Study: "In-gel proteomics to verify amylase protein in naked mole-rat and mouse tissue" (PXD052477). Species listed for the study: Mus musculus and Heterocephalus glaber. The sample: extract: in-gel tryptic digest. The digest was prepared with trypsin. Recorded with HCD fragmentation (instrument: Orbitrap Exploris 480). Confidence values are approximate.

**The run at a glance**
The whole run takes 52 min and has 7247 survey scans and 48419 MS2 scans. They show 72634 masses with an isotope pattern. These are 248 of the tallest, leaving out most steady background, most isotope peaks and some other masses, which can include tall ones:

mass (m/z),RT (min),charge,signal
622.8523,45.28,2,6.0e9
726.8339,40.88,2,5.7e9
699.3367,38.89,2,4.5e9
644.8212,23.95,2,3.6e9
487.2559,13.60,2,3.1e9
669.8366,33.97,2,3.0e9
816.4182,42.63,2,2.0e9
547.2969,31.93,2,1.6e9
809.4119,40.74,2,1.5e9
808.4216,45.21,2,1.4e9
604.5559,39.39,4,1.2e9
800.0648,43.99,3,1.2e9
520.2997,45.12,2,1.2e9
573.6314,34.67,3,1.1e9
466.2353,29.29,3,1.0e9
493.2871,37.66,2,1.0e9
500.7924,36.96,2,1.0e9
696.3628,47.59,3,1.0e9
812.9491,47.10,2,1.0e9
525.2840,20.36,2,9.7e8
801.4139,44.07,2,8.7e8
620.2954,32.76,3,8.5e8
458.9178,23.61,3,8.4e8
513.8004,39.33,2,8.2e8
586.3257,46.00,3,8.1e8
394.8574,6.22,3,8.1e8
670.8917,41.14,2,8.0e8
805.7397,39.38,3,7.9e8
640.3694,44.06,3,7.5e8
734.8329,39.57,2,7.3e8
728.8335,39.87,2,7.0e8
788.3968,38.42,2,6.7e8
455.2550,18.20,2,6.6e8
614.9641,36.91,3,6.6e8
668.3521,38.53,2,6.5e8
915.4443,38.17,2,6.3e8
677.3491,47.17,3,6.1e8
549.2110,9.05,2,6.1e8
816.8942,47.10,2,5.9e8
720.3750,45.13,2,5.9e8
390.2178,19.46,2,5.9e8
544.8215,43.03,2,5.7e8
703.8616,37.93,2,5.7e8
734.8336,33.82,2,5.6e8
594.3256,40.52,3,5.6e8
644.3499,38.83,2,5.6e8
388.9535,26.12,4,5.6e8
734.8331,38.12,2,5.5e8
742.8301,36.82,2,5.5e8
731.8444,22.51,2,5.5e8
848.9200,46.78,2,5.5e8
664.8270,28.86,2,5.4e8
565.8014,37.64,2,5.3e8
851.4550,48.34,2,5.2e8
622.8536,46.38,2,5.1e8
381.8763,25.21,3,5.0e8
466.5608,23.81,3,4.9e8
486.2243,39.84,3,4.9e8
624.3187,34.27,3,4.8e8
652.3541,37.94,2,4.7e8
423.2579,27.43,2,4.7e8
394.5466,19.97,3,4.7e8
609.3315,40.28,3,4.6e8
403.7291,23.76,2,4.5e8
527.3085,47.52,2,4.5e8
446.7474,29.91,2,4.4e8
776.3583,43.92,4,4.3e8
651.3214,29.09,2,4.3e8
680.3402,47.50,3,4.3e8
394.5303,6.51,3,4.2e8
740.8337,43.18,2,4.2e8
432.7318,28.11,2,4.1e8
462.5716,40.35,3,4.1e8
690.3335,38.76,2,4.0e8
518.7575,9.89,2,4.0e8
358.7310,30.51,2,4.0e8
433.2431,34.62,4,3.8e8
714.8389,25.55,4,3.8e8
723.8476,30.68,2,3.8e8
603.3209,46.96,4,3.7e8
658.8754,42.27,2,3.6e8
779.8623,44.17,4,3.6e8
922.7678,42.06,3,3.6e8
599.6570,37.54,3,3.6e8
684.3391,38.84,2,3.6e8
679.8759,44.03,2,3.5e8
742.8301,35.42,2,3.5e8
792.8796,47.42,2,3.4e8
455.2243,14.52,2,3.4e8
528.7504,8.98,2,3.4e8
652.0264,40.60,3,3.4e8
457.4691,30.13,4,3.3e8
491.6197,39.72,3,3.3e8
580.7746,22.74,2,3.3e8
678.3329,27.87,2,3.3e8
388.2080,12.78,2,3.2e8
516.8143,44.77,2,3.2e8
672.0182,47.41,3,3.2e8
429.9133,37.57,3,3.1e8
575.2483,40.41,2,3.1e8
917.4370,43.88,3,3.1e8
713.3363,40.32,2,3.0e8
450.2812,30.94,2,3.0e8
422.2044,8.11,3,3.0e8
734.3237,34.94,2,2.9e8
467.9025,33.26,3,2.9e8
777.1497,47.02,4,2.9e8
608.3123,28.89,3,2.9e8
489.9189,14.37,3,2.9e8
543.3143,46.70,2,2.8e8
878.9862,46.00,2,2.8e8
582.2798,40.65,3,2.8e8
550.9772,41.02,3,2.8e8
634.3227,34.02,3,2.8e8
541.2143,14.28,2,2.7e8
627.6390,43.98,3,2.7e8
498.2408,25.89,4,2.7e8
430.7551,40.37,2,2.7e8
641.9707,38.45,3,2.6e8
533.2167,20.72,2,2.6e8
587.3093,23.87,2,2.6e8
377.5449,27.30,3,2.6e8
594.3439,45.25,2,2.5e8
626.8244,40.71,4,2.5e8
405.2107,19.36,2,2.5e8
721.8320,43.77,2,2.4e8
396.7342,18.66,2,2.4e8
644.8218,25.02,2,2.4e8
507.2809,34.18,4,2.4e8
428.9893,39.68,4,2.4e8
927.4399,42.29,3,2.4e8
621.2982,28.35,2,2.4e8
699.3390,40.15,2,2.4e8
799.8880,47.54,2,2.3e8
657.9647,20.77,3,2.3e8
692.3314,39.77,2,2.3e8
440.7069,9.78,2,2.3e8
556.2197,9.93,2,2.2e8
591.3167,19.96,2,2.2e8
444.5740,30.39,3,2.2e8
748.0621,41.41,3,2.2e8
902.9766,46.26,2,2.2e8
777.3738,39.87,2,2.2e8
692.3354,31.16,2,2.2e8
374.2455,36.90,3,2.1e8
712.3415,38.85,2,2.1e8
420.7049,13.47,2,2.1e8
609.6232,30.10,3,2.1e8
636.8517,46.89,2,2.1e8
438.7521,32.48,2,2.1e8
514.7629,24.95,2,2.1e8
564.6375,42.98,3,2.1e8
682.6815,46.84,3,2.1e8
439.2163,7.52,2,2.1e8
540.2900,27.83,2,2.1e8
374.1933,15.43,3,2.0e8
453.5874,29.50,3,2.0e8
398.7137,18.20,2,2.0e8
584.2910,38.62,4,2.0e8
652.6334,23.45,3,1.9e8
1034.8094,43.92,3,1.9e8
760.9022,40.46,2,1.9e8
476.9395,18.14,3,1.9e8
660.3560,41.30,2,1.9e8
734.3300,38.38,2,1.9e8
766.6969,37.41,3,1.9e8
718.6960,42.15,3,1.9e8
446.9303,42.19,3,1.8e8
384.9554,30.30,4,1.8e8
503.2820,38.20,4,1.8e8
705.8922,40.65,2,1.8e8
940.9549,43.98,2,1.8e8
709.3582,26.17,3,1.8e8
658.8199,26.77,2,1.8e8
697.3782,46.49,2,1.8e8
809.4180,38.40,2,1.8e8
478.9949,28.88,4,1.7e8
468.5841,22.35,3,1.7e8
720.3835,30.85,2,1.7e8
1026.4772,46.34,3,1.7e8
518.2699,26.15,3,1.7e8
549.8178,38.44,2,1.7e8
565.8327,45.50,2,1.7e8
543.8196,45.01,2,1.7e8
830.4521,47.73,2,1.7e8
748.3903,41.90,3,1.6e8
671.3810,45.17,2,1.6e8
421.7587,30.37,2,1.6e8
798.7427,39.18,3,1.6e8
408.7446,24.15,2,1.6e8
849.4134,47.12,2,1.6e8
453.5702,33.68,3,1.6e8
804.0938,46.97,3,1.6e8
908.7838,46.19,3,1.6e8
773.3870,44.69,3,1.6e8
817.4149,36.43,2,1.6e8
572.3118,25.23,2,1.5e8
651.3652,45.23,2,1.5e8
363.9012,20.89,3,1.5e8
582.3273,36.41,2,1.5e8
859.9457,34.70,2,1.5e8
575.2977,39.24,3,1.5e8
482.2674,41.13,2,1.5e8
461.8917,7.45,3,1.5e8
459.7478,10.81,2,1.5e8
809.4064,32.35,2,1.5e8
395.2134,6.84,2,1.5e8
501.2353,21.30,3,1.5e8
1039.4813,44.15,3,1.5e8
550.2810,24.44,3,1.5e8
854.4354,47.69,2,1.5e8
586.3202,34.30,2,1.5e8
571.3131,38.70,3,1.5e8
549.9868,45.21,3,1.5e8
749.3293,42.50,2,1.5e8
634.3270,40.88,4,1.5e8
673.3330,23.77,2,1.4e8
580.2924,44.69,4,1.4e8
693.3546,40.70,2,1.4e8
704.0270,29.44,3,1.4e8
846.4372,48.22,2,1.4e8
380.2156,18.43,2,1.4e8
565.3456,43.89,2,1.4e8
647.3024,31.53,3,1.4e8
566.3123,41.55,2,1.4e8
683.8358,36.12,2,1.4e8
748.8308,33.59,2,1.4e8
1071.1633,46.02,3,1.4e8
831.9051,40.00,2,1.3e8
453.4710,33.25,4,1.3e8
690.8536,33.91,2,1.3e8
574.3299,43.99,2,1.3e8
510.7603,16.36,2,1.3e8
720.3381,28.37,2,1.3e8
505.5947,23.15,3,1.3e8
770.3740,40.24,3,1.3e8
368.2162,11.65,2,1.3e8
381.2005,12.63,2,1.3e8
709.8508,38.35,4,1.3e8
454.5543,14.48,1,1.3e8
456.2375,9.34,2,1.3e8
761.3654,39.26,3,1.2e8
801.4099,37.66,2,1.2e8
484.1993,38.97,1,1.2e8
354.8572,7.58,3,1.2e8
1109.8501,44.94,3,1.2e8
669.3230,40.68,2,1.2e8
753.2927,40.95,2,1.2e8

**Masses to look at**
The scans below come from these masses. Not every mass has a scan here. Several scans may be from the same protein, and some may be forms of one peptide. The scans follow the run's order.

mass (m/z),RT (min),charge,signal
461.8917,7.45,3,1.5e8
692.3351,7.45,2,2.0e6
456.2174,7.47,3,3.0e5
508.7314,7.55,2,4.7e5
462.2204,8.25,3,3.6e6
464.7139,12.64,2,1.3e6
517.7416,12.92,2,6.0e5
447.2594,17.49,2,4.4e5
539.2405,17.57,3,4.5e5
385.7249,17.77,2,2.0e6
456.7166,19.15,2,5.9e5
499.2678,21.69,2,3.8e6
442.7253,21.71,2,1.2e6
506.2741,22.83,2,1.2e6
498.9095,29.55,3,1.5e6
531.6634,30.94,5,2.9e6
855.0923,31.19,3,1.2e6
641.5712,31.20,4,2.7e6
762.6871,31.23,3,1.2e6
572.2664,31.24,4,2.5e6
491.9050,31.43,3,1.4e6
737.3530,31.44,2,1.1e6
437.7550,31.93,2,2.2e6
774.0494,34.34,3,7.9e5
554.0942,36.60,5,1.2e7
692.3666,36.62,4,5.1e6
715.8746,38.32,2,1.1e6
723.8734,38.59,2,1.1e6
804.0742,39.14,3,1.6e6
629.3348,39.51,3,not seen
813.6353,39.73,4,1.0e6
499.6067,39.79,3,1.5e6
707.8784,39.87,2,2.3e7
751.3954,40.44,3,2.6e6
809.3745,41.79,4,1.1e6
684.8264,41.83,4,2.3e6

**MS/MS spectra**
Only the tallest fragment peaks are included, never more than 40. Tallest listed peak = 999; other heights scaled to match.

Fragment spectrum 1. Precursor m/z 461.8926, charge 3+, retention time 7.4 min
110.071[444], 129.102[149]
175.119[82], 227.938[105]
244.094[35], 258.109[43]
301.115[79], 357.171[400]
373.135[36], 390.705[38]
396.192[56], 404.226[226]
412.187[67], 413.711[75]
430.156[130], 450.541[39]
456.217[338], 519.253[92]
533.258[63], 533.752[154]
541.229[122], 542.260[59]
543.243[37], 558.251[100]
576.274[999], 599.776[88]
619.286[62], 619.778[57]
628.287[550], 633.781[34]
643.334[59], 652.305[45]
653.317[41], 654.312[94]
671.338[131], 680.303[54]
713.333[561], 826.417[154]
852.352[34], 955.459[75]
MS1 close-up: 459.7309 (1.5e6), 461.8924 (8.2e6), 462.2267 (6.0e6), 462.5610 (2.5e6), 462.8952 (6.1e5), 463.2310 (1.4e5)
Fragment matches: y1 +R 175.119, y3 +QT 404.226, y4 +D 519.253, y5 +G 576.274, y6 +H 713.333, y6++ 357.171, y7 +L 826.417, y7++ 413.711, y8 +E 955.459, y9++ +Q 542.260, y10++ +D 599.776, y11++ +G 628.287, b5 558.251, b6 +L 671.338, y9-H2O++ 533.258, y9-NH3++ 533.752, y11-H2O++ 619.286, y11-NH3++ 619.778, b4-NH3 412.187, b5-NH3 541.229, b6-NH3 654.312, b7-NH3++ 396.192, prec-NH3+++ 456.217, int DQ 244.094, int QE 258.109, int GDQ 301.115, int DQE 373.135, int GDQE 430.156, imm H 110.071
Suggested sequence: KGDQELHGDQTR (secure, 99%)

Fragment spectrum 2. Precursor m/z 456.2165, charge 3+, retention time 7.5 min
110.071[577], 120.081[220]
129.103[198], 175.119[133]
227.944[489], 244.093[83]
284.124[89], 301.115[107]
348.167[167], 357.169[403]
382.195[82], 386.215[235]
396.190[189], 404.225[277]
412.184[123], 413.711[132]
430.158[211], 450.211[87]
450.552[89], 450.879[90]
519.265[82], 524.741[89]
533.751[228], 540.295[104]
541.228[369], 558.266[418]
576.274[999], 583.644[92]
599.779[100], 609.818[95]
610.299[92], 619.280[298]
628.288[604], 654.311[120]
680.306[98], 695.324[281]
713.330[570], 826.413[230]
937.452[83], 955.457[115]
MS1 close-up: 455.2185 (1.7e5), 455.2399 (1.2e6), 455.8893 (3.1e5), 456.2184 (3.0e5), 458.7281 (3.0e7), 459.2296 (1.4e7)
Fragment matches: no ion series assigned
Suggested sequence: none found

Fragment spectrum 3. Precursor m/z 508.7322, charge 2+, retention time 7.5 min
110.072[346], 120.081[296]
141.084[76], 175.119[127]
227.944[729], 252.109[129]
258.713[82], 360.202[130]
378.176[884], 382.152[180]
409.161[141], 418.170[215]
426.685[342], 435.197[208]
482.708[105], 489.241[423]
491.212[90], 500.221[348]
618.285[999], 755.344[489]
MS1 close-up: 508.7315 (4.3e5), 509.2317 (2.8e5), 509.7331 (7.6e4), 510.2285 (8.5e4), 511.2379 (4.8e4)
Fragment matches: y1 +R 175.119, y3 +NA 360.202, y4 +E 489.241, y5 +E 618.285, y6 +H 755.344, y6++ 378.176, y7++ +N 435.197, y7-NH3++ 426.685, b3-NH3 382.152, prec-NH3++ 500.221, int NH 252.109, imm H 110.072, imm F 120.081
Suggested sequence: FNHEENAR (secure, 99%)

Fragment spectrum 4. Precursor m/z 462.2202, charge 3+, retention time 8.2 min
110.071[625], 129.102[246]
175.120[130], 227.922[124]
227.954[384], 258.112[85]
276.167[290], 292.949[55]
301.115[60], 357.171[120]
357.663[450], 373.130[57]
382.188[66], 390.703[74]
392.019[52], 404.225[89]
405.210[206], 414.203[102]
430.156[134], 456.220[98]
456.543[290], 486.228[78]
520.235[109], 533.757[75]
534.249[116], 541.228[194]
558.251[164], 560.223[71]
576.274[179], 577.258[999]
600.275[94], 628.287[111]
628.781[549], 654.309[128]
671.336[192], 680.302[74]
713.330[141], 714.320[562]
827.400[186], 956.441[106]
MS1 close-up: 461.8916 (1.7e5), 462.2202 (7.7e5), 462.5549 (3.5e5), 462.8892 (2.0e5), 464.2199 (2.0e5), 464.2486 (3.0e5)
Against scan 1, this peptide measures about 0.98 Da heavier. Recurring here: scan 1's b5, b6 and y1. Moved by the same mass, divided by the ion's charge: that scan's y3 to 405.210, y4 to 520.235, y5 to 577.258, y6 to 714.320, y6++ to 357.663.
Fragment matches: y1 +R 175.120, y2 +T 276.167, y3 +Q(deam) 405.210, y4 +D 520.235, y5 +G 577.258, y6 +H 714.320, y6++ 357.663, y7 +L 827.400, y7++ 414.203, y8 +E 956.441, y10++ +DQ 600.275, y11++ +G 628.781, b5 558.251, b6 +L 671.336, y5-NH3 560.223, y9-H2O++ 533.757, y9-NH3++ 534.249, b5-NH3 541.228, b6-NH3 654.309, prec-H2O+++ 456.220, prec-NH3+++ 456.543, int GDQ 301.115, int GDQE 430.156, imm H 110.071
Suggested sequence: KGDQELHGDQ(deam)TR (secure, 98%)

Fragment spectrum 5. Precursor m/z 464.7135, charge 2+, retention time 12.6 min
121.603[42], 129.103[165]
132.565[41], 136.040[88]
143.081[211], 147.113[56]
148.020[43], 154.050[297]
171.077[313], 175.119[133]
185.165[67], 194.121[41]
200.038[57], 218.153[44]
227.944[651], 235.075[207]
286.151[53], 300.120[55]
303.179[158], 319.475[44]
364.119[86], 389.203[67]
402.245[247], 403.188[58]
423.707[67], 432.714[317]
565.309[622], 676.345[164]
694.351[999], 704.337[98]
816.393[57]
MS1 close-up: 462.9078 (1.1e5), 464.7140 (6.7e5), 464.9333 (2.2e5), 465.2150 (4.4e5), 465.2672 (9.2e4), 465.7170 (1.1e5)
Fragment matches: y1 +R 175.119, y2 +Q 303.179, y3 +V 402.245, y4 +Y 565.309, y5 +E 694.351, b2 +SM(ox) 235.075, b3 +E 364.119, y2-NH3 286.151, y5-H2O 676.345, b2-CH4SO 171.077, b3-CH4SO 300.120, prec-CH4SO++ 432.714
Suggested sequence: SM(ox)EYVQR (secure, 99%)

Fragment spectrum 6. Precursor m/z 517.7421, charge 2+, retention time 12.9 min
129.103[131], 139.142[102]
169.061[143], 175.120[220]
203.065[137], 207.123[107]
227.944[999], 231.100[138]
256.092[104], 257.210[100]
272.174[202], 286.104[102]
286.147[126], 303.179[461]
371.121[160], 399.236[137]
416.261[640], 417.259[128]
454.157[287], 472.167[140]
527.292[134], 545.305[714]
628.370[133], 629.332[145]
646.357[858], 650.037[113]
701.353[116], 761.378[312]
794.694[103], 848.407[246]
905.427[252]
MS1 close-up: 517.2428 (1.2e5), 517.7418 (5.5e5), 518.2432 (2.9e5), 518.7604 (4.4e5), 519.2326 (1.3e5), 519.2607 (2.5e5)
Fragment matches: y1 +R 175.120, y2 +Q 303.179, y3 +L 416.261, y4 +E 545.305, y5 +T 646.357, y6 +D 761.378, y7 +S 848.407, y8 +G 905.427, y2-NH3 286.147, y3-NH3 399.236, y4-H2O 527.292, y5-NH3 629.332, b2-H2O 169.061, b3-H2O 256.092, b4-H2O 371.121, b5-H2O 472.167, int SD 203.065
Suggested sequence: EGSDTELQR (secure, 99%)

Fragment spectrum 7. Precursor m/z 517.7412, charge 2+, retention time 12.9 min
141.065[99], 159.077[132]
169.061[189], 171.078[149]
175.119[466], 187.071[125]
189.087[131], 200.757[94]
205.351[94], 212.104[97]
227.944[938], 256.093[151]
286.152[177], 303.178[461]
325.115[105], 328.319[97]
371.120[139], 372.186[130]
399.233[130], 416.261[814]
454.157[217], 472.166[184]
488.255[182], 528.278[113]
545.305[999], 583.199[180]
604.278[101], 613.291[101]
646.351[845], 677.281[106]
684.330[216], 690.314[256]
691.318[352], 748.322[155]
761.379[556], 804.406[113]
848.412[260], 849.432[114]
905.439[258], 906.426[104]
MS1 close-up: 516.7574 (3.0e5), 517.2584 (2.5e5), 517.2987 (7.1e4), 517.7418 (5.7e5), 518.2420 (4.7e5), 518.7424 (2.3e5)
The same precursor as scan 6 and at about the same time. Recurring here: that scan's y1, y2, y3, y4, y5, y6, y7 and y8.
Fragment matches: y1 +R 175.119, y2 +Q 303.178, y3 +L 416.261, y4 +E 545.305, y5 +T 646.351, y6 +D 761.379, y7 +S 848.412, y8 +G 905.439, b2 +EG 187.071, y2-NH3 286.152, y3-NH3 399.233, y4-NH3 528.278, y6-H2O++ 372.186, b2-H2O 169.061, b3-H2O 256.093, b4-H2O 371.120, b5-H2O 472.166, a2 159.077
Suggested sequence: EGSDTELQR (secure, 99%)

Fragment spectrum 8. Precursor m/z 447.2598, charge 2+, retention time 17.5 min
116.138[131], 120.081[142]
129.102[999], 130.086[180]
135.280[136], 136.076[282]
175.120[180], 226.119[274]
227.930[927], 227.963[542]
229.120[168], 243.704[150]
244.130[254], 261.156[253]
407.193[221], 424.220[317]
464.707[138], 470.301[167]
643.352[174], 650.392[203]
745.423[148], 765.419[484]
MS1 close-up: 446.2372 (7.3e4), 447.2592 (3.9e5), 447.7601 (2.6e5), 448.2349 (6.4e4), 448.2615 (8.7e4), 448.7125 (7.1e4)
Fragment matches: y2 +NK 261.156, y3 +Y 424.220, y5 +LI 650.392, y6 +D 765.419, b2 +KD 244.130, b4 +LI 470.301, y1-H2O 129.102, y1-NH3 130.086, y3-NH3 407.193, b2-H2O 226.119, int DL 229.120, imm Y 136.076
Suggested sequence: KDLIYNK (secure, 98%)

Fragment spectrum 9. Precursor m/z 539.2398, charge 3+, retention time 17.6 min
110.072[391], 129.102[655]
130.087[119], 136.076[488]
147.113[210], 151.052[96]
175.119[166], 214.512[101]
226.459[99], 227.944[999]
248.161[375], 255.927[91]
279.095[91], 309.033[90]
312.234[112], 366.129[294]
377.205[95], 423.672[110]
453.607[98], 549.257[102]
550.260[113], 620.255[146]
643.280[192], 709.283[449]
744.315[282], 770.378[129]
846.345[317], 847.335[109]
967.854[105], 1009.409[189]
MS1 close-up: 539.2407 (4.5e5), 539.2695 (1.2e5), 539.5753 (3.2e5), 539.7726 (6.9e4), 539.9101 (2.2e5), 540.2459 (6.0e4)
Fragment matches: y1 +K 147.113, y2 +T 248.161, y3 +E 377.205, y5 +GD 549.257, y6 +C(cam) 709.283, y7 +H 846.345, y7++ 423.672, y8 +Y 1009.409, y10++ +YL 643.280, y12++ +SD 744.315, b6 770.378, b10++ 620.255, y1-H2O 129.102, y1-NH3 130.087, int SDY 366.129, imm H 110.072, imm Y 136.076
Suggested sequence: KSDYLYHC(cam)GDETK (secure, 99%)

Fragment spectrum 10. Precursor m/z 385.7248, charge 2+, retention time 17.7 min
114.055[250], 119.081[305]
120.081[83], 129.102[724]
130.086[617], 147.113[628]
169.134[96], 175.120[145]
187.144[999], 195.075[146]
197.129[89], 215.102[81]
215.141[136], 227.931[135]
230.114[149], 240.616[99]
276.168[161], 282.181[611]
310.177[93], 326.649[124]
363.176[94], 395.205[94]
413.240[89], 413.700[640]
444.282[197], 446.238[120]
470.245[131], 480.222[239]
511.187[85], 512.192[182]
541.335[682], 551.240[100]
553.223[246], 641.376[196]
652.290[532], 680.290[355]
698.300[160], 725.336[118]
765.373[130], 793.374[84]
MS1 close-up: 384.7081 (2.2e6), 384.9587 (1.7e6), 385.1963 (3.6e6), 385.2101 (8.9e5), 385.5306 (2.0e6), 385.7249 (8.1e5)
Fragment matches: y1 +K 147.113, y4 +PSL 444.282, y5 +P 541.335, b2 +TQ 230.114, y1-H2O 129.102, y1-NH3 130.086
Suggested sequence: TQPPSLK (probable, 85%)

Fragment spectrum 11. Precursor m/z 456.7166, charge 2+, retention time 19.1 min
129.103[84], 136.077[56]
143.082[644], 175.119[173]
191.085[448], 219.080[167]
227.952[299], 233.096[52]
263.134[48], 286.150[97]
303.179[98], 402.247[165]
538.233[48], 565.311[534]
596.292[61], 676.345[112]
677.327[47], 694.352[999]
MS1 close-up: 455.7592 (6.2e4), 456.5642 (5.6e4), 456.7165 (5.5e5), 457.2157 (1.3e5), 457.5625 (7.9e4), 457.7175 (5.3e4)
Compared with scan 5, this peptide measures about 15.99 Da lighter. Shared peaks include scan 5's y1, y2, y3, y4 and y5. Shifted by that mass: scan 5's b2 to 219.080.
Fragment matches: y1 +R 175.119, y2 +Q 303.179, y3 +V 402.247, y4 +Y 565.311, y5 +E 694.352, b2 +SM 219.080, y2-NH3 286.150, y5-H2O 676.345, y5-NH3 677.327, a2 191.085, imm Y 136.077
Suggested sequence: SMEYVQR (secure, 99%)

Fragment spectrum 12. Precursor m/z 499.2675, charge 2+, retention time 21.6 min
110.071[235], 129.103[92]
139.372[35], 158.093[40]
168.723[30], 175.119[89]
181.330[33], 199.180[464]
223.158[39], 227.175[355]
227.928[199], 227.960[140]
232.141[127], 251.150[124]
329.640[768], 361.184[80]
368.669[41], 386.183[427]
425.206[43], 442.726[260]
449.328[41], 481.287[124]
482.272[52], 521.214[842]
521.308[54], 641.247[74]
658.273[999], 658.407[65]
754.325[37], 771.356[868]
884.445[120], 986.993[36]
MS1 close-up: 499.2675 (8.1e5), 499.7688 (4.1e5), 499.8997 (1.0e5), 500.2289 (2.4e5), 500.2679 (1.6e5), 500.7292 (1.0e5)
Fragment matches: y1 +R 175.119, y2 +G 232.141, y3 +E 361.184, y4 +C(cam) 521.214, y5 +H 658.273, y5++ 329.640, y6 +L 771.356, y6++ 386.183, y7 +L 884.445, y7++ 442.726, b2 +LL 227.175, y1-NH3 158.093, y5-NH3 641.247, y6-NH3 754.325, a2 199.180, int LH-CO 223.158, int LH 251.150, imm H 110.071
Suggested sequence: LLLHC(cam)EGR (secure, 99%)

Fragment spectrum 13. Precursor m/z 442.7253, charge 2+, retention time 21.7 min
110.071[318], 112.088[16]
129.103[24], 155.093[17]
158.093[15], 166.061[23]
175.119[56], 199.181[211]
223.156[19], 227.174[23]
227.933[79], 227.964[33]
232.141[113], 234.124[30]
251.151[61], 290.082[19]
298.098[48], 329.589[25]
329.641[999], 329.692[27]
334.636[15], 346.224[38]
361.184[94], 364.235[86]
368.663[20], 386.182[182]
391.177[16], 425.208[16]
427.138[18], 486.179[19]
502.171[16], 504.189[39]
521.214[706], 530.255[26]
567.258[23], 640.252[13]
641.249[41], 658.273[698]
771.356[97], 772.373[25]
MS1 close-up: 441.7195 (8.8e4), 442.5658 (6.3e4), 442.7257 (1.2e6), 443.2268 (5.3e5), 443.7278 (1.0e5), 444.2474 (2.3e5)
Against scan 12, the neutral mass is about 113.08 Da lighter. The peaks in common include that scan's y1, y2, y3, y4, y5, y5++, y6 and y6++.
Fragment matches: y1 +R 175.119, y2 +G 232.141, y3 +E 361.184, y4 +C(cam) 521.214, y5 +H 658.273, y5++ 329.641, y6 +L 771.356, y6++ 386.182, b2 +LL 227.174, b3 +H 364.235, y1-NH3 158.093, y4-NH3 504.189, y5-NH3 641.249, b3-H2O 346.224, a2 199.181, int LH-CO 223.156, int LH 251.151, int C(cam)E 290.082, int HC(cam) 298.098, int HC(cam)E 427.138, imm H 110.071, imm R-NH3 112.088
Suggested sequence: LLHC(cam)EGR (secure, 99%)

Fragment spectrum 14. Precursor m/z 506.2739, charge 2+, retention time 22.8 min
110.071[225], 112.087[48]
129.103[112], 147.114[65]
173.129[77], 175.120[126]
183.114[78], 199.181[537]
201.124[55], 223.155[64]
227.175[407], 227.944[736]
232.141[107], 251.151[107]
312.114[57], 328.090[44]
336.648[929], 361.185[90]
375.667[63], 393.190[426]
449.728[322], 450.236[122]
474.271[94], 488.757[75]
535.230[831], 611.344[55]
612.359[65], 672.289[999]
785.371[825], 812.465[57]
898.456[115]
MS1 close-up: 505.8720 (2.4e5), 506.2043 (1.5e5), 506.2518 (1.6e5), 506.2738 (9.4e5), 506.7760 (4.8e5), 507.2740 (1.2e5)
Compared with scan 12, this peptide measures about 14.01 Da heavier. The peaks in common include that scan's b2, y1, y2 and y3. Shifted by that mass, divided by the ion's charge: scan 12's y4 to 535.230, y5 to 672.289, y5++ to 336.648, y6 to 785.371, y6++ to 393.190.
Fragment matches: y1 +R 175.120, y2 +G 232.141, y3 +E 361.185, y4 +C(pam) 535.230, y5 +H 672.289, y5++ 336.648, y6 +L 785.371, y6++ 393.190, y7 +L 898.456, y7++ 449.728, b2 +LL 227.175, a2 199.181, int LH-CO 223.155, int LH 251.151, int HC(pam) 312.114, imm H 110.071, imm R-NH3 112.087
Suggested sequence: LLLHC(pam)EGR (probable, 90%)

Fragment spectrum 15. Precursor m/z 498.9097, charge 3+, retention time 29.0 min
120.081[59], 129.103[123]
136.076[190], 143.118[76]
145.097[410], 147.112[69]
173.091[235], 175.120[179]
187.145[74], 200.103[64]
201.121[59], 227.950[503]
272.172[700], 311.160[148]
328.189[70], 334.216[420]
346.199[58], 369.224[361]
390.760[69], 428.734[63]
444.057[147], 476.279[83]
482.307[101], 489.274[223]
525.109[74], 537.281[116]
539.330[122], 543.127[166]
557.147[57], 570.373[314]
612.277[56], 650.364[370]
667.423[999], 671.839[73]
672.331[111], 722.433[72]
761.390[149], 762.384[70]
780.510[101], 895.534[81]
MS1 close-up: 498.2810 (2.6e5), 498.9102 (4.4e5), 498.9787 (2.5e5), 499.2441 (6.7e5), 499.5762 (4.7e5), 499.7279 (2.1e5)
Fragment matches: no ion series assigned
Suggested sequence: unknown

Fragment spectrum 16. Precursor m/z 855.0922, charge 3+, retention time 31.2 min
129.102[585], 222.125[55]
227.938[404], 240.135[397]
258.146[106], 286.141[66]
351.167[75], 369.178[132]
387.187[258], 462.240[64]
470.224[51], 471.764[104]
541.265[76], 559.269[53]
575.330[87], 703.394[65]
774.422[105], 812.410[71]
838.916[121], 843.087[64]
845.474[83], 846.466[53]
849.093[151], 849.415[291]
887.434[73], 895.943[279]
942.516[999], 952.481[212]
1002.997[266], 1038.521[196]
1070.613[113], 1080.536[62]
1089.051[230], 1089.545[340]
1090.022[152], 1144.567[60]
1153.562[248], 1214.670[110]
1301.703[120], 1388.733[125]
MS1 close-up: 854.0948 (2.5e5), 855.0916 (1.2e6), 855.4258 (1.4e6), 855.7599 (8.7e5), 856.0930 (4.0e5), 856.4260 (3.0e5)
Fragment matches: y3 +TWR 462.240, y4 +L 575.330, y5 +Q 703.394, y6 +A 774.422, y7 +A 845.474, y8 +P 942.516, y8++ 471.764, y9 +K 1070.613, y11 +GS 1214.670, y12 +S 1301.703, y13 +S 1388.733, y15++ +C(cam)Q 838.916, y16++ +N 895.943, y17++ +L 952.481, y18++ +T 1002.997, y19++ +A 1038.521, y20++ +T 1089.051, y21++ +E 1153.562, b2 +EK 258.146, b3 +E 387.187, b5 +TA 559.269, b8 +TLN 887.434, y20-NH3++ 1080.536, y21-H2O++ 1144.567, b2-H2O 240.135, b3-H2O 369.178, b4-H2O 470.224, b5-H2O 541.265, prec-H2O+++ 849.093, prec-NH3+++ 849.415, y20++ M+1 1089.545
Suggested sequence: EKETATLNC(cam)QSSGSKPAAQLTWR (secure, 99%)

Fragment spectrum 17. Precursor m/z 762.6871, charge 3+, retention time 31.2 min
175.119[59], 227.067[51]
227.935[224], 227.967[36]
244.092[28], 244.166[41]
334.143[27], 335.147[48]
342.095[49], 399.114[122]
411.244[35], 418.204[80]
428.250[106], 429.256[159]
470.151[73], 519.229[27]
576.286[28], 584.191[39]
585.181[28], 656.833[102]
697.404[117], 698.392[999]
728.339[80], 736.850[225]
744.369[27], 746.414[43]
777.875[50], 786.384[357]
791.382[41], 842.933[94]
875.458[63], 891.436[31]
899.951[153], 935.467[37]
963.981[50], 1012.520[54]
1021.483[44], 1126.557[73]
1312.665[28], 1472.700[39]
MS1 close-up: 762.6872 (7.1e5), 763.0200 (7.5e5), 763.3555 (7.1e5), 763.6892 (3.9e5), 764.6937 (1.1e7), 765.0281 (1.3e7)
Fragment matches: y1 +R 175.119, y4 +GAD 418.204, y7 +SLK 746.414, y8 +E 875.458, y9 +H 1012.520, y10 +N 1126.557, y12 +SV 1312.665, y12++ 656.833, y13 +C(cam) 1472.700, y13++ 736.850, y14++ +V 786.384, y15++ +I 842.933, y16++ +N 899.951, y17++ +A 935.467, y18++ +G 963.981, y19++ +D 1021.483, y13-NH3++ 728.339, y14-NH3++ 777.875, y16-NH3++ 891.436, b2-H2O 227.067, b3-H2O 342.095, b4-H2O 399.114, b5-H2O 470.151, b6-H2O 584.191, b6-NH3 585.181, int DGA 244.092
Suggested sequence: EDDGANIVC(cam)SVNHESLKGADR (secure, 99%)

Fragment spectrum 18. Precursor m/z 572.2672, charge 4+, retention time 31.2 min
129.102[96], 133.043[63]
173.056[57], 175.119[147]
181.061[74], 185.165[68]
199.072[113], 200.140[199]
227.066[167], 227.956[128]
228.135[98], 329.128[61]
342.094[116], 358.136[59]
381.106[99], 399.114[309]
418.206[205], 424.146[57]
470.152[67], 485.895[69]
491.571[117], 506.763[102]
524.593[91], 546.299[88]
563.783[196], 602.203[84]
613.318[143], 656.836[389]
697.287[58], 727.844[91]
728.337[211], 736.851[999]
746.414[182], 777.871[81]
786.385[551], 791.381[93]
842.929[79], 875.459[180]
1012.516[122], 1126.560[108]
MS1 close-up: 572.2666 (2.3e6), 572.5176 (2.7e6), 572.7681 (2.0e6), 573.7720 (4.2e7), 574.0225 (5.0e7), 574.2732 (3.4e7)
The same neutral mass as scan 17, in a different charge state and at about the same time. The peaks in common include that scan's y7, y8, y9, y10, y12++, y13++, y14++ and y15++.
Fragment matches: y1 +R 175.119, y4 +GAD 418.206, y5 +K 546.299, y7 +SL 746.414, y8 +E 875.459, y9 +H 1012.516, y9++ 506.763, y10 +N 1126.560, y10++ 563.783, y11++ +V 613.318, y12++ +S 656.836, y13++ +C(cam) 736.851, y13+++ 491.571, y14++ +V 786.385, y14+++ 524.593, y15++ +I 842.929, b6 602.203, y13-H2O++ 727.844, y13-NH3++ 728.337, y14-NH3++ 777.871, b2-H2O 227.066, b3-H2O 342.094, b4-H2O 399.114, b5-H2O 470.152, b7-H2O 697.287, int DG 173.056, int NI-CO 200.140, int NI 228.135, int DGAN 358.136, imm C(cam) 133.043
Suggested sequence: EDDGANIVC(cam)SVNHESLKGADR (secure, 99%)

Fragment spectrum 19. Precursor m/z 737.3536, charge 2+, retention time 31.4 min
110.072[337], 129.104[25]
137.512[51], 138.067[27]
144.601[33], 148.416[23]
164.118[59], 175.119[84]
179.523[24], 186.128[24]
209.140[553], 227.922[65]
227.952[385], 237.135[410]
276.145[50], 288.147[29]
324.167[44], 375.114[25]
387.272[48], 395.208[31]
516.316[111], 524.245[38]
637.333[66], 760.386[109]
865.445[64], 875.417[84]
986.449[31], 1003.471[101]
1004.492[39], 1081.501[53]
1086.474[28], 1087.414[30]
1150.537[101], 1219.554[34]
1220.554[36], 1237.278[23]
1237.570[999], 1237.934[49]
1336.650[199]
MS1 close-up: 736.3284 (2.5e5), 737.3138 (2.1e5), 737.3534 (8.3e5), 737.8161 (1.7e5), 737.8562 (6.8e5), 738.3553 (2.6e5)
Fragment matches: y1 +R 175.119, y3 +IV 387.272, y4 +E 516.316, y6 +ED 760.386, y7 +D 875.417, y8 +Q 1003.471, y9 +F 1150.537, y10 +S 1237.570, y11 +V 1336.650, b2 +HV 237.135, b3 +S 324.167, y8-NH3 986.449, y10-H2O 1219.554, y10-NH3 1220.554, a2 209.140, imm H 110.072
Suggested sequence: HVSFQDEDEIVR (secure, 99%)

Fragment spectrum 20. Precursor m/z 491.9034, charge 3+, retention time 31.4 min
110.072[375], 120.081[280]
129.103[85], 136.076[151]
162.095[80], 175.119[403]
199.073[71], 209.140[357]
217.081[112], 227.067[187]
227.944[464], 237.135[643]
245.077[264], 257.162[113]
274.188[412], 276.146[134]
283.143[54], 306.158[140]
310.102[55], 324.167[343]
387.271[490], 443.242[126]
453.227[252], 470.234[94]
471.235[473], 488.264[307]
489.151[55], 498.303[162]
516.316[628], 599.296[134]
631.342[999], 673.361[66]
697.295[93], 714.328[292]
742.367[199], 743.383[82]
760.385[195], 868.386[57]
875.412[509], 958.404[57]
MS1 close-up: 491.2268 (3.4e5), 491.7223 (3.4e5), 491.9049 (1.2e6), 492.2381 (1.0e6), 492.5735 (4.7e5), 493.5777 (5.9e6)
Same neutral mass as scan 19, in a different charge state and at about the same time. The peaks in common include scan 19's b2, b3, y1, y3, y4, y6 and y7.
Fragment matches: y1 +R 175.119, y2 +V 274.188, y3 +I 387.271, y4 +E 516.316, y5 +D 631.342, y6 +E 760.385, y7 +D 875.412, b2 +HV 237.135, b3 +S 324.167, b4 +F 471.235, b5 +Q 599.296, b6 +D 714.328, y2-NH3 257.162, y4-H2O 498.303, b3-H2O 306.158, b4-H2O 453.227, b6-NH3 697.295, a2 209.140, a4 443.242, int DE-CO 217.081, int DE-H2O 227.067, int DE 245.077, int DEDE 489.151, imm H 110.072, imm F 120.081
Suggested sequence: HVSFQDEDEIVR (secure, 99%)

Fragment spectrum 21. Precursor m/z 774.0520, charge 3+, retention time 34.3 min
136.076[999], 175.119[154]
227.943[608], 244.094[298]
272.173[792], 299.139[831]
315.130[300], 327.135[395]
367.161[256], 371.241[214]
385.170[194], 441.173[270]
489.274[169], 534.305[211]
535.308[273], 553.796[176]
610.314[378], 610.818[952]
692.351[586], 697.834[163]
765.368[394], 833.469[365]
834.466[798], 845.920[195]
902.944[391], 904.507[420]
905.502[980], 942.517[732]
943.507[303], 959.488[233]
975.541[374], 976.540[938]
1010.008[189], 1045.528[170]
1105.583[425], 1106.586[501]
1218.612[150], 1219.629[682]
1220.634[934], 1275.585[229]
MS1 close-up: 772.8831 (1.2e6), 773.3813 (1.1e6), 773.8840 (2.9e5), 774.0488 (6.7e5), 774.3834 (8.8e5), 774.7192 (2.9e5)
Fragment matches: y1 +R 175.119, y8 942.517, y15++ 845.920, y16++ +N 902.944, y17++ +L 959.488, y18++ +T 1010.008, y19++ +A 1045.528, b4-H2O 385.170
Suggested sequence: ETATLNC(pam)QSSGSKPAAQLTWR (outside chance, 35%)

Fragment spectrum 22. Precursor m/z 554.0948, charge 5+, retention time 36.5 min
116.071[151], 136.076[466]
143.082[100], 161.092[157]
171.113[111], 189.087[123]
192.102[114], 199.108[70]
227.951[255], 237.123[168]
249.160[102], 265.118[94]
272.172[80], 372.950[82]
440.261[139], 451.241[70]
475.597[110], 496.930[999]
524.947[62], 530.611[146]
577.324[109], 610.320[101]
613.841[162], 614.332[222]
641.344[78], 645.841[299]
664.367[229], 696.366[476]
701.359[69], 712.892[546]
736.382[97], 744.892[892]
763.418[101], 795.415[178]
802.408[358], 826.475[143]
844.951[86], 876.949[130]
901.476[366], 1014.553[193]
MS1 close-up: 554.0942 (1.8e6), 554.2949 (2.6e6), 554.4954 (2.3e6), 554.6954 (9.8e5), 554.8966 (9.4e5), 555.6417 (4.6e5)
Fragment matches: y2 +PR 272.172, y5 +PAH 577.324, y10++ 610.320, y11++ +A 645.841, y12++ +T 696.366, y13++ +P 744.892, y13+++ 496.930, y14++ +T 795.415, y14+++ 530.611, y15++ +Y 876.949, b2 +ST 189.087, b7 802.408, b8 +V 901.476, b8++ 451.241, b9 +L 1014.553, y11-CH4SO++ 613.841, y12-CH4SO++ 664.367, y13-CH4SO++ 712.892, y14-CH4SO++ 763.418, y15-CH4SO++ 844.951, a2 161.092, int TP-CO 171.113, int TP 199.108, int YT-CO 237.123, int YT 265.118, imm Y 136.076
Suggested sequence: STSQRIEVLYTPTAM(ox)IRPEPAHPR (secure, 99%)

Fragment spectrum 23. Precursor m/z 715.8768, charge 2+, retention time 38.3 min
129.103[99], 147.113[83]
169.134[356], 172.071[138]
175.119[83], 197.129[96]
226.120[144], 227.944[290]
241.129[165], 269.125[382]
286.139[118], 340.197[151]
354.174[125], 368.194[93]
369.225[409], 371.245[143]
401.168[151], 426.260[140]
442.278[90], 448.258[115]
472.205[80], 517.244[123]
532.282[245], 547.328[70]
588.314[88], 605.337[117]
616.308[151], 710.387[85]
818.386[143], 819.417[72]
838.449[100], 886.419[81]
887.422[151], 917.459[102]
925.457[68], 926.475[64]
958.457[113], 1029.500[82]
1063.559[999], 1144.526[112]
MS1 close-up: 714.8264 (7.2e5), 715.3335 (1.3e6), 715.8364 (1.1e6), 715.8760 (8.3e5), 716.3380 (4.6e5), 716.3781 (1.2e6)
Fragment matches: y1 +K 147.113, y3 +W(ox)V 448.258, y4 +V 547.328, y5 +Y 710.387, y6 +Q 838.449, y8 +PQ 1063.559, y8++ 532.282, b2 +GN 172.071, b3 +P 269.125, b4 +V 368.194, y1-H2O 129.103, a3 241.129, a4 340.197, int PQQY 517.244, int PQQYV 616.308, int PQQYVW(ox) 818.386
Suggested sequence: GNPVPQQYVW(ox)VK (favoured, 75%)

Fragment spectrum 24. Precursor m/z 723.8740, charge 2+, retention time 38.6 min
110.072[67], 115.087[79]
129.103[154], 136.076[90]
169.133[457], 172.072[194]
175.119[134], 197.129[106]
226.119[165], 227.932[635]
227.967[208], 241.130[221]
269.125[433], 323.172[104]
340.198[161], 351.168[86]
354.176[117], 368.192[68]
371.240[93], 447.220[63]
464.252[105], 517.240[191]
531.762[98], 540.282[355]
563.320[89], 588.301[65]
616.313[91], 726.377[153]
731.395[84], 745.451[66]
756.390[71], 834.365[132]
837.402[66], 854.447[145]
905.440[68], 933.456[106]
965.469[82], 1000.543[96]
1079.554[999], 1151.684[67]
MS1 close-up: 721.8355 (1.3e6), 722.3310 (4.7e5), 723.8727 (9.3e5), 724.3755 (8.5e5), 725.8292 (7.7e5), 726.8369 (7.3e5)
Fragment matches: y3 +W(diox)VK 464.252, y4 +V 563.320, y5 +Y 726.377, y6 +Q 854.447, y8 +PQ 1079.554, y8++ 540.282, b2 +GN 172.072, b3 +P 269.125, b4 +V 368.192, y1-H2O 129.103, y3-NH3 447.220, y8-NH3++ 531.762, b4-NH3 351.168, a3 241.130, a4 340.198, int PV-CO 169.133, int PV 197.129, int PQ 226.119, int PQQ 354.176, int PQQY 517.240, int PQQYV 616.313, imm Y 136.076
Suggested sequence: GNPVPQQYVW(diox)VK (probable, 90%)

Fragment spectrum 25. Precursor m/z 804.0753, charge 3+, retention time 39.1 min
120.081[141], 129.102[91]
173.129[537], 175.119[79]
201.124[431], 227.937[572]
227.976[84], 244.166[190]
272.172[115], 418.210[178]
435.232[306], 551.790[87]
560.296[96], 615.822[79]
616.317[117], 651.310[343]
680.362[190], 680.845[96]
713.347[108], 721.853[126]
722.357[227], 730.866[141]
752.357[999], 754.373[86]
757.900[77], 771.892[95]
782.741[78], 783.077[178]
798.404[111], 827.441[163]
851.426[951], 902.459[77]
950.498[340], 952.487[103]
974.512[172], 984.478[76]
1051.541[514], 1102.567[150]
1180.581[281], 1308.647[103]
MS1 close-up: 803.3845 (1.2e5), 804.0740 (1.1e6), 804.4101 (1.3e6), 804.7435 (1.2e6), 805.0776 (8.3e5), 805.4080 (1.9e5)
Fragment matches: y1 +R 175.119, y3 +PY 435.232, y5 +SE 651.310, y6 +T 752.357, y7 +V 851.426, y8 +V 950.498, y9 +T 1051.541, y10 +E 1180.581, y11 +Q 1308.647, b2 +SL 201.124, b6 680.362, b7 +F 827.441, b8 +F 974.512, b9 +Q 1102.567, b9++ 551.790, b10++ +Q 615.822, b12++ +ET 730.866, y3-NH3 418.210, b12-H2O++ 721.853, b12-NH3++ 722.357, b13-NH3++ 771.892, a2 173.129, prec-NH3+++ 798.404, imm F 120.081
Suggested sequence: SLVKDHFFQQETVVTSEPYR (secure, 99%)

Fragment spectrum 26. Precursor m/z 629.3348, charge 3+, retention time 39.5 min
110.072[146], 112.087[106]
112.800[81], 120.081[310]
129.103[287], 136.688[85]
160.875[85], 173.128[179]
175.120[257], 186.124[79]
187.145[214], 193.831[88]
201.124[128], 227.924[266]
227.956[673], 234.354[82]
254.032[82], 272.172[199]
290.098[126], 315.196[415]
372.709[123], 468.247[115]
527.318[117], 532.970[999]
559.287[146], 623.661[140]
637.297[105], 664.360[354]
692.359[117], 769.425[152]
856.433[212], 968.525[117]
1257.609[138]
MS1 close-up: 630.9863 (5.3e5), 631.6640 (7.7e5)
Fragment matches: y1 +R 175.120, y5++ 315.196, y6++ +D 372.709, y11++ 664.360, y13+++ +IR 532.970, b3 +SSD 290.098, b5 +IR 559.287, b7 +PL 769.425, b11 1257.609, b15++ 856.433, prec-NH3+++ 623.661, imm R-NH3 112.087, imm F 120.081
Suggested sequence: SSDIRPLPFEDLNARR (probable, 90%)

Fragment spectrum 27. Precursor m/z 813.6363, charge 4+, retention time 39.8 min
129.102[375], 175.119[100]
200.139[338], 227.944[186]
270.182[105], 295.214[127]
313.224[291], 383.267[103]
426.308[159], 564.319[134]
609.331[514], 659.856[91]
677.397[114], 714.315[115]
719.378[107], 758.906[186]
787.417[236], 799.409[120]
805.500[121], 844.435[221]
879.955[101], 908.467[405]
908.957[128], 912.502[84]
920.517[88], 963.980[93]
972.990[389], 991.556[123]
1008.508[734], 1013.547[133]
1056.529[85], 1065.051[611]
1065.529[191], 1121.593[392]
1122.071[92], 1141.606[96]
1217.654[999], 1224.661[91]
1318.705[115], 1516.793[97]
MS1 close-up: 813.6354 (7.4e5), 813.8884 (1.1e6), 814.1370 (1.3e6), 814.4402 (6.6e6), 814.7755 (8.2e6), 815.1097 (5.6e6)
Fragment matches: y1 +R 175.119, y6 799.409, y7 +L 912.502, y8 +T 1013.547, y9 +Q 1141.606, y12++ +PAQ 719.378, b12++ 714.315
Suggested sequence: C(cam)QVKDHEDSSLQWSNPAQQTLYFGEKR (probable, 90%)
Another precursor seems to contribute: AKIIAEGANGPTTPEADKIFLER, charge 3, m/z 814.44; its peaks: b2 200.139, b3 313.224, b4 426.308, y4 564.319, y5 677.397, y7 920.517, y8 991.556, y10 1217.654, b13 1224.661, y11 1318.705, y13 1516.793

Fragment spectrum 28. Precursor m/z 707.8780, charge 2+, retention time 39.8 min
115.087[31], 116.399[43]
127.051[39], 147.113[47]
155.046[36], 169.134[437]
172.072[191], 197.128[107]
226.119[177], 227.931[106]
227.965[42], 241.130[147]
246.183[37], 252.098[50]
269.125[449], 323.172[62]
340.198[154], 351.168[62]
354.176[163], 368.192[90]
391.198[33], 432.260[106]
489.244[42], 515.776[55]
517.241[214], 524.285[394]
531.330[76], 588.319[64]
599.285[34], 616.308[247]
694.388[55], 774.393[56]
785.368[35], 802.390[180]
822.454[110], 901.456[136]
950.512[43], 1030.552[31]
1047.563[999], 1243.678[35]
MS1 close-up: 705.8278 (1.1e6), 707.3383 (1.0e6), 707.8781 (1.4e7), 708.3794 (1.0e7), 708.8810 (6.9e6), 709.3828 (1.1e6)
Compared with scan 24, this peptide measures about 31.99 Da lighter. The peaks in common include that scan's b2, b3 and b4. Moved by the same mass: scan 24's y3 to 432.260, y4 to 531.330, y5 to 694.388, y6 to 822.454, y8 to 1047.563.
Fragment matches: y1 +K 147.113, y2 +V 246.183, y3 +W 432.260, y4 +V 531.330, y5 +Y 694.388, y6 +Q 822.454, y7 +Q 950.512, y8 +P 1047.563, y8++ 524.285, y10 +PV 1243.678, b2 +GN 172.072, b3 +P 269.125, b4 +V 368.192, y8-NH3++ 515.776, b2-NH3 155.046, b3-NH3 252.098, b4-NH3 351.168, a3 241.130, a4 340.198, int PV-CO 169.134, int PV 197.128, int PQ 226.119, int PQQ 354.176, int QYV 391.198, int PQQY 517.241, int PQQYV 616.308, int PQQYVW 802.390
Suggested sequence: GNPVPQQYVWVK (secure, 99%)

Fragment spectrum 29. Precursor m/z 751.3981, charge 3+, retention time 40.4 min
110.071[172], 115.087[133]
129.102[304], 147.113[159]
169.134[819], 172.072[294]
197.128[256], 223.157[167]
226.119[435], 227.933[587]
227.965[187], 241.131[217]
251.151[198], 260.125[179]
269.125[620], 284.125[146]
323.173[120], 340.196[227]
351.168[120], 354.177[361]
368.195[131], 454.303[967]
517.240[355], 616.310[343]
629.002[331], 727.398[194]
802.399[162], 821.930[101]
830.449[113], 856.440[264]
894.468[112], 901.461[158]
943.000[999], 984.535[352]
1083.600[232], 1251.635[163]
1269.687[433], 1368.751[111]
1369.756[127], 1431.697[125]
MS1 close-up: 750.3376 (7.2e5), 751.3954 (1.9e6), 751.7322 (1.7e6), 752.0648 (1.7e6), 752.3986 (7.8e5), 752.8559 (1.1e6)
Relative to scan 28, the neutral mass is about 837.43 Da heavier. Recurring here: that scan's b2, b3, b4 and y1. Moved by the same mass, divided by the ion's charge: scan 28's y2 to 1083.600 (y10 here), y3 to 1269.687 (y11 here), y4 to 1368.751 (y12 here), y8++ to 943.000 (y16++ here).
Fragment matches: y1 +K 147.113, y4 +PPL 454.303, y7 +GSE 727.398, y8 +E 856.440, y9 +K 984.535, y10 +V 1083.600, y11 +W 1269.687, y12 +V 1368.751, y14++ +QY 830.449, y15++ +Q 894.468, y16++ +P 943.000, b2 +GN 172.072, b3 +P 269.125, b4 +V 368.195, y1-H2O 129.102, y14-NH3++ 821.930, b4-NH3 351.168, a3 241.131, a4 340.196, int PV-CO 169.134, int PV 197.128, int PQ 226.119, int PQQ 354.177, int PQQY 517.240, int PQQYV 616.310, y12 M+1 1369.756
Suggested sequence: GNPVPQQYVWVKEGSEPPLK (secure, 99%)

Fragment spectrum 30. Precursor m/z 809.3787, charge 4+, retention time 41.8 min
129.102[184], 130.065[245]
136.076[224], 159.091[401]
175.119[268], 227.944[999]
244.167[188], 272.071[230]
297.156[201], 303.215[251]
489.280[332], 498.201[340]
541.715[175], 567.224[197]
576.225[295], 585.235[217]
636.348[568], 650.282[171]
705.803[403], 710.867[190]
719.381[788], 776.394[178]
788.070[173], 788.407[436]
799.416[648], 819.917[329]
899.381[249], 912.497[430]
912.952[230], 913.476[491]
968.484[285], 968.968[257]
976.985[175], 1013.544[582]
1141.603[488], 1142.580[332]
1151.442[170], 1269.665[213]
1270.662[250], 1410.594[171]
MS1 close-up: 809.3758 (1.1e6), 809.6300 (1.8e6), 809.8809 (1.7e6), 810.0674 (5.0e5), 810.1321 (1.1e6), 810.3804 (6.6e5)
Against scan 27, this peptide measures about 17.03 Da lighter. The peaks in common include that scan's y1, y6, y7, y8, y9 and y12++. Moved by the same mass, divided by the ion's charge: that scan's b12++ to 705.803.
Fragment matches: y1 +R 175.119, y2 +K 303.215, y4 +GE 489.280, y5 +F 636.348, y6 +Y 799.416, y7 +L 912.497, y8 +T 1013.544, y9 +Q 1141.603, y10 +Q 1269.665, y12++ +PA 719.381, y13++ +N 776.394, y14++ +S 819.917, y15++ +W 912.952, y16++ +Q 976.985, b2 +C(cam)Q(-nh3) 272.071, b8++ 498.201, b9++ +S 541.715, b10++ +S 585.235, b12 +LQ 1410.594, b12++ 705.803, b15++ +WSN 899.381, y12-NH3++ 710.867, b10-H2O 1151.442, b10-H2O++ 576.225, int PAQ 297.156, imm Y 136.076, imm W 159.091, y10 M+1 1270.662
Suggested sequence: C(cam)Q(-nh3)VKDHEDSSLQWSNPAQQTLYFGEKR (favoured, 75%)

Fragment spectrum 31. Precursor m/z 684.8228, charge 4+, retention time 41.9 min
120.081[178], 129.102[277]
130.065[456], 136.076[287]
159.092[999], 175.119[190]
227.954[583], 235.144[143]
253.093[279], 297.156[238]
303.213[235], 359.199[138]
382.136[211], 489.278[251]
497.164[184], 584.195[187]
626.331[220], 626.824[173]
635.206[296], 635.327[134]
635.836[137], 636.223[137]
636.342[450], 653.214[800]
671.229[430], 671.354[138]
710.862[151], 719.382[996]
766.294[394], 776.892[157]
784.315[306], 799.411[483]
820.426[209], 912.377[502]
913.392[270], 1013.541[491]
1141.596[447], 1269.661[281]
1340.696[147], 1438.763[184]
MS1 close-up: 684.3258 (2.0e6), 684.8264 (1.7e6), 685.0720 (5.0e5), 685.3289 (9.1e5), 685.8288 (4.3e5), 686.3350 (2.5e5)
Against scan 27, the neutral mass is about 515.25 Da lighter. The peaks in common include scan 27's y1, y6, y8, y9 and y12++.
Fragment matches: y1 +R 175.119, y2 +K 303.213, y4 +GE 489.278, y5 +F 636.342, y6 +Y 799.411, y8 +TL 1013.541, y9 +Q 1141.596, y10 +Q 1269.661, y10++ 635.327, y11 +A 1340.696, y12++ +P 719.382, b2 +DH 253.093, b3 +E 382.136, b4 +D 497.164, b5 +S 584.195, b6 +S 671.229, b7 +L 784.315, b8 +Q 912.377, y10-H2O++ 626.331, y10-NH3++ 626.824, y12-NH3++ 710.862, b6-H2O 653.214, b7-H2O 766.294, int PAQ 297.156, imm F 120.081, imm Y 136.076, imm W 159.092
Suggested sequence: DHEDSSLQWSNPAQQTLYFGEKR (secure, 98%)

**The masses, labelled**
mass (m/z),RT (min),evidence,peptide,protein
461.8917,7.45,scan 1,KGDQELHGDQTR,Cadm3
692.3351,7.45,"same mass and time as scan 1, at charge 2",KGDQELHGDQTR,Cadm3
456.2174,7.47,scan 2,unknown,-
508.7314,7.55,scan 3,FNHEENAR,Spred1
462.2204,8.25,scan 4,KGDQELHGDQ(deam)TR,Cadm3
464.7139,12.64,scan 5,SM(ox)EYVQR,Spred1
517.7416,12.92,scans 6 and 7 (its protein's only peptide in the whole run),EGSDTELQR,Rtkn (rests on one peptide)
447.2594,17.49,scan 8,KDLIYNK,Spred1
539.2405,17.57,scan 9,KSDYLYHC(cam)GDETK,Spred1
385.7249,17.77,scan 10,TQPPSLK,Spred1
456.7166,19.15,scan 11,SMEYVQR,Spred1
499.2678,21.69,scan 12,LLLHC(cam)EGR,Cadm3
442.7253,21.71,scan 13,LLHC(cam)EGR,Cadm3
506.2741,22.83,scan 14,LLLHC(pam)EGR,Cadm3
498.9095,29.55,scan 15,unknown,-
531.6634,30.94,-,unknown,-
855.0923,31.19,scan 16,EKETATLNC(cam)QSSGSKPAAQLTWR,Cadm3
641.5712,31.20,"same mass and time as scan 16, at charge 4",EKETATLNC(cam)QSSGSKPAAQLTWR,Cadm3
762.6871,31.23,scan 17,EDDGANIVC(cam)SVNHESLKGADR,Cadm3
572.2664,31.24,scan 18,EDDGANIVC(cam)SVNHESLKGADR,Cadm3
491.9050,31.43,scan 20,HVSFQDEDEIVR,Spred1
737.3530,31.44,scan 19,HVSFQDEDEIVR,Spred1
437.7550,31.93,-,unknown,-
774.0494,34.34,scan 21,ETATLNC(pam)QSSGSKPAAQLTWR (only a guess),"Cadm3, if the peptide is right"
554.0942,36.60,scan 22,STSQRIEVLYTPTAM(ox)IRPEPAHPR,Cadm3
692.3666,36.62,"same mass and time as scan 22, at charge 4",STSQRIEVLYTPTAM(ox)IRPEPAHPR,Cadm3
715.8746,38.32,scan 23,GNPVPQQYVW(ox)VK (uncertain),"Cadm3, if the peptide is right"
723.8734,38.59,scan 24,GNPVPQQYVW(diox)VK,Cadm3
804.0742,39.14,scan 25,SLVKDHFFQQETVVTSEPYR,Spred1
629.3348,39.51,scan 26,SSDIRPLPFEDLNARR,Spred1
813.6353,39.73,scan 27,C(cam)QVKDHEDSSLQWSNPAQQTLYFGEKR,Cadm3
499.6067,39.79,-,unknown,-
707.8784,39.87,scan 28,GNPVPQQYVWVK,Cadm3
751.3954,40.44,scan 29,GNPVPQQYVWVKEGSEPPLK,Cadm3
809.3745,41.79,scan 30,C(cam)Q(-nh3)VKDHEDSSLQWSNPAQQTLYFGEKR (uncertain),"Cadm3, if the peptide is right"
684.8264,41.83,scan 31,DHEDSSLQWSNPAQQTLYFGEKR,Cadm3

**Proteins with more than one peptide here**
- Scans 1, 4, 12, 13, 14, 16, 17, 18, 22, 24, 27, 28, 29 and 31: 10 peptides of Cell adhesion molecule 3 (Cadm3, Q99N28, Mus musculus). These scans cover residues 48-74, 142-176, 199-243 and 248-275 of its 396 residues. Scans 21, 23 and 30 may belong here too.
- Scans 3, 5, 8, 9, 10, 11, 19, 20, 25 and 26: 8 peptides of Sprouty-related, EVH1 domain-containing protein 1 (Spred1, Q924S8, Mus musculus). These scans cover residues 78-84, 151-186, 209-215, 237-248, 290-302, 314-320 and 342-349 of its 444 residues.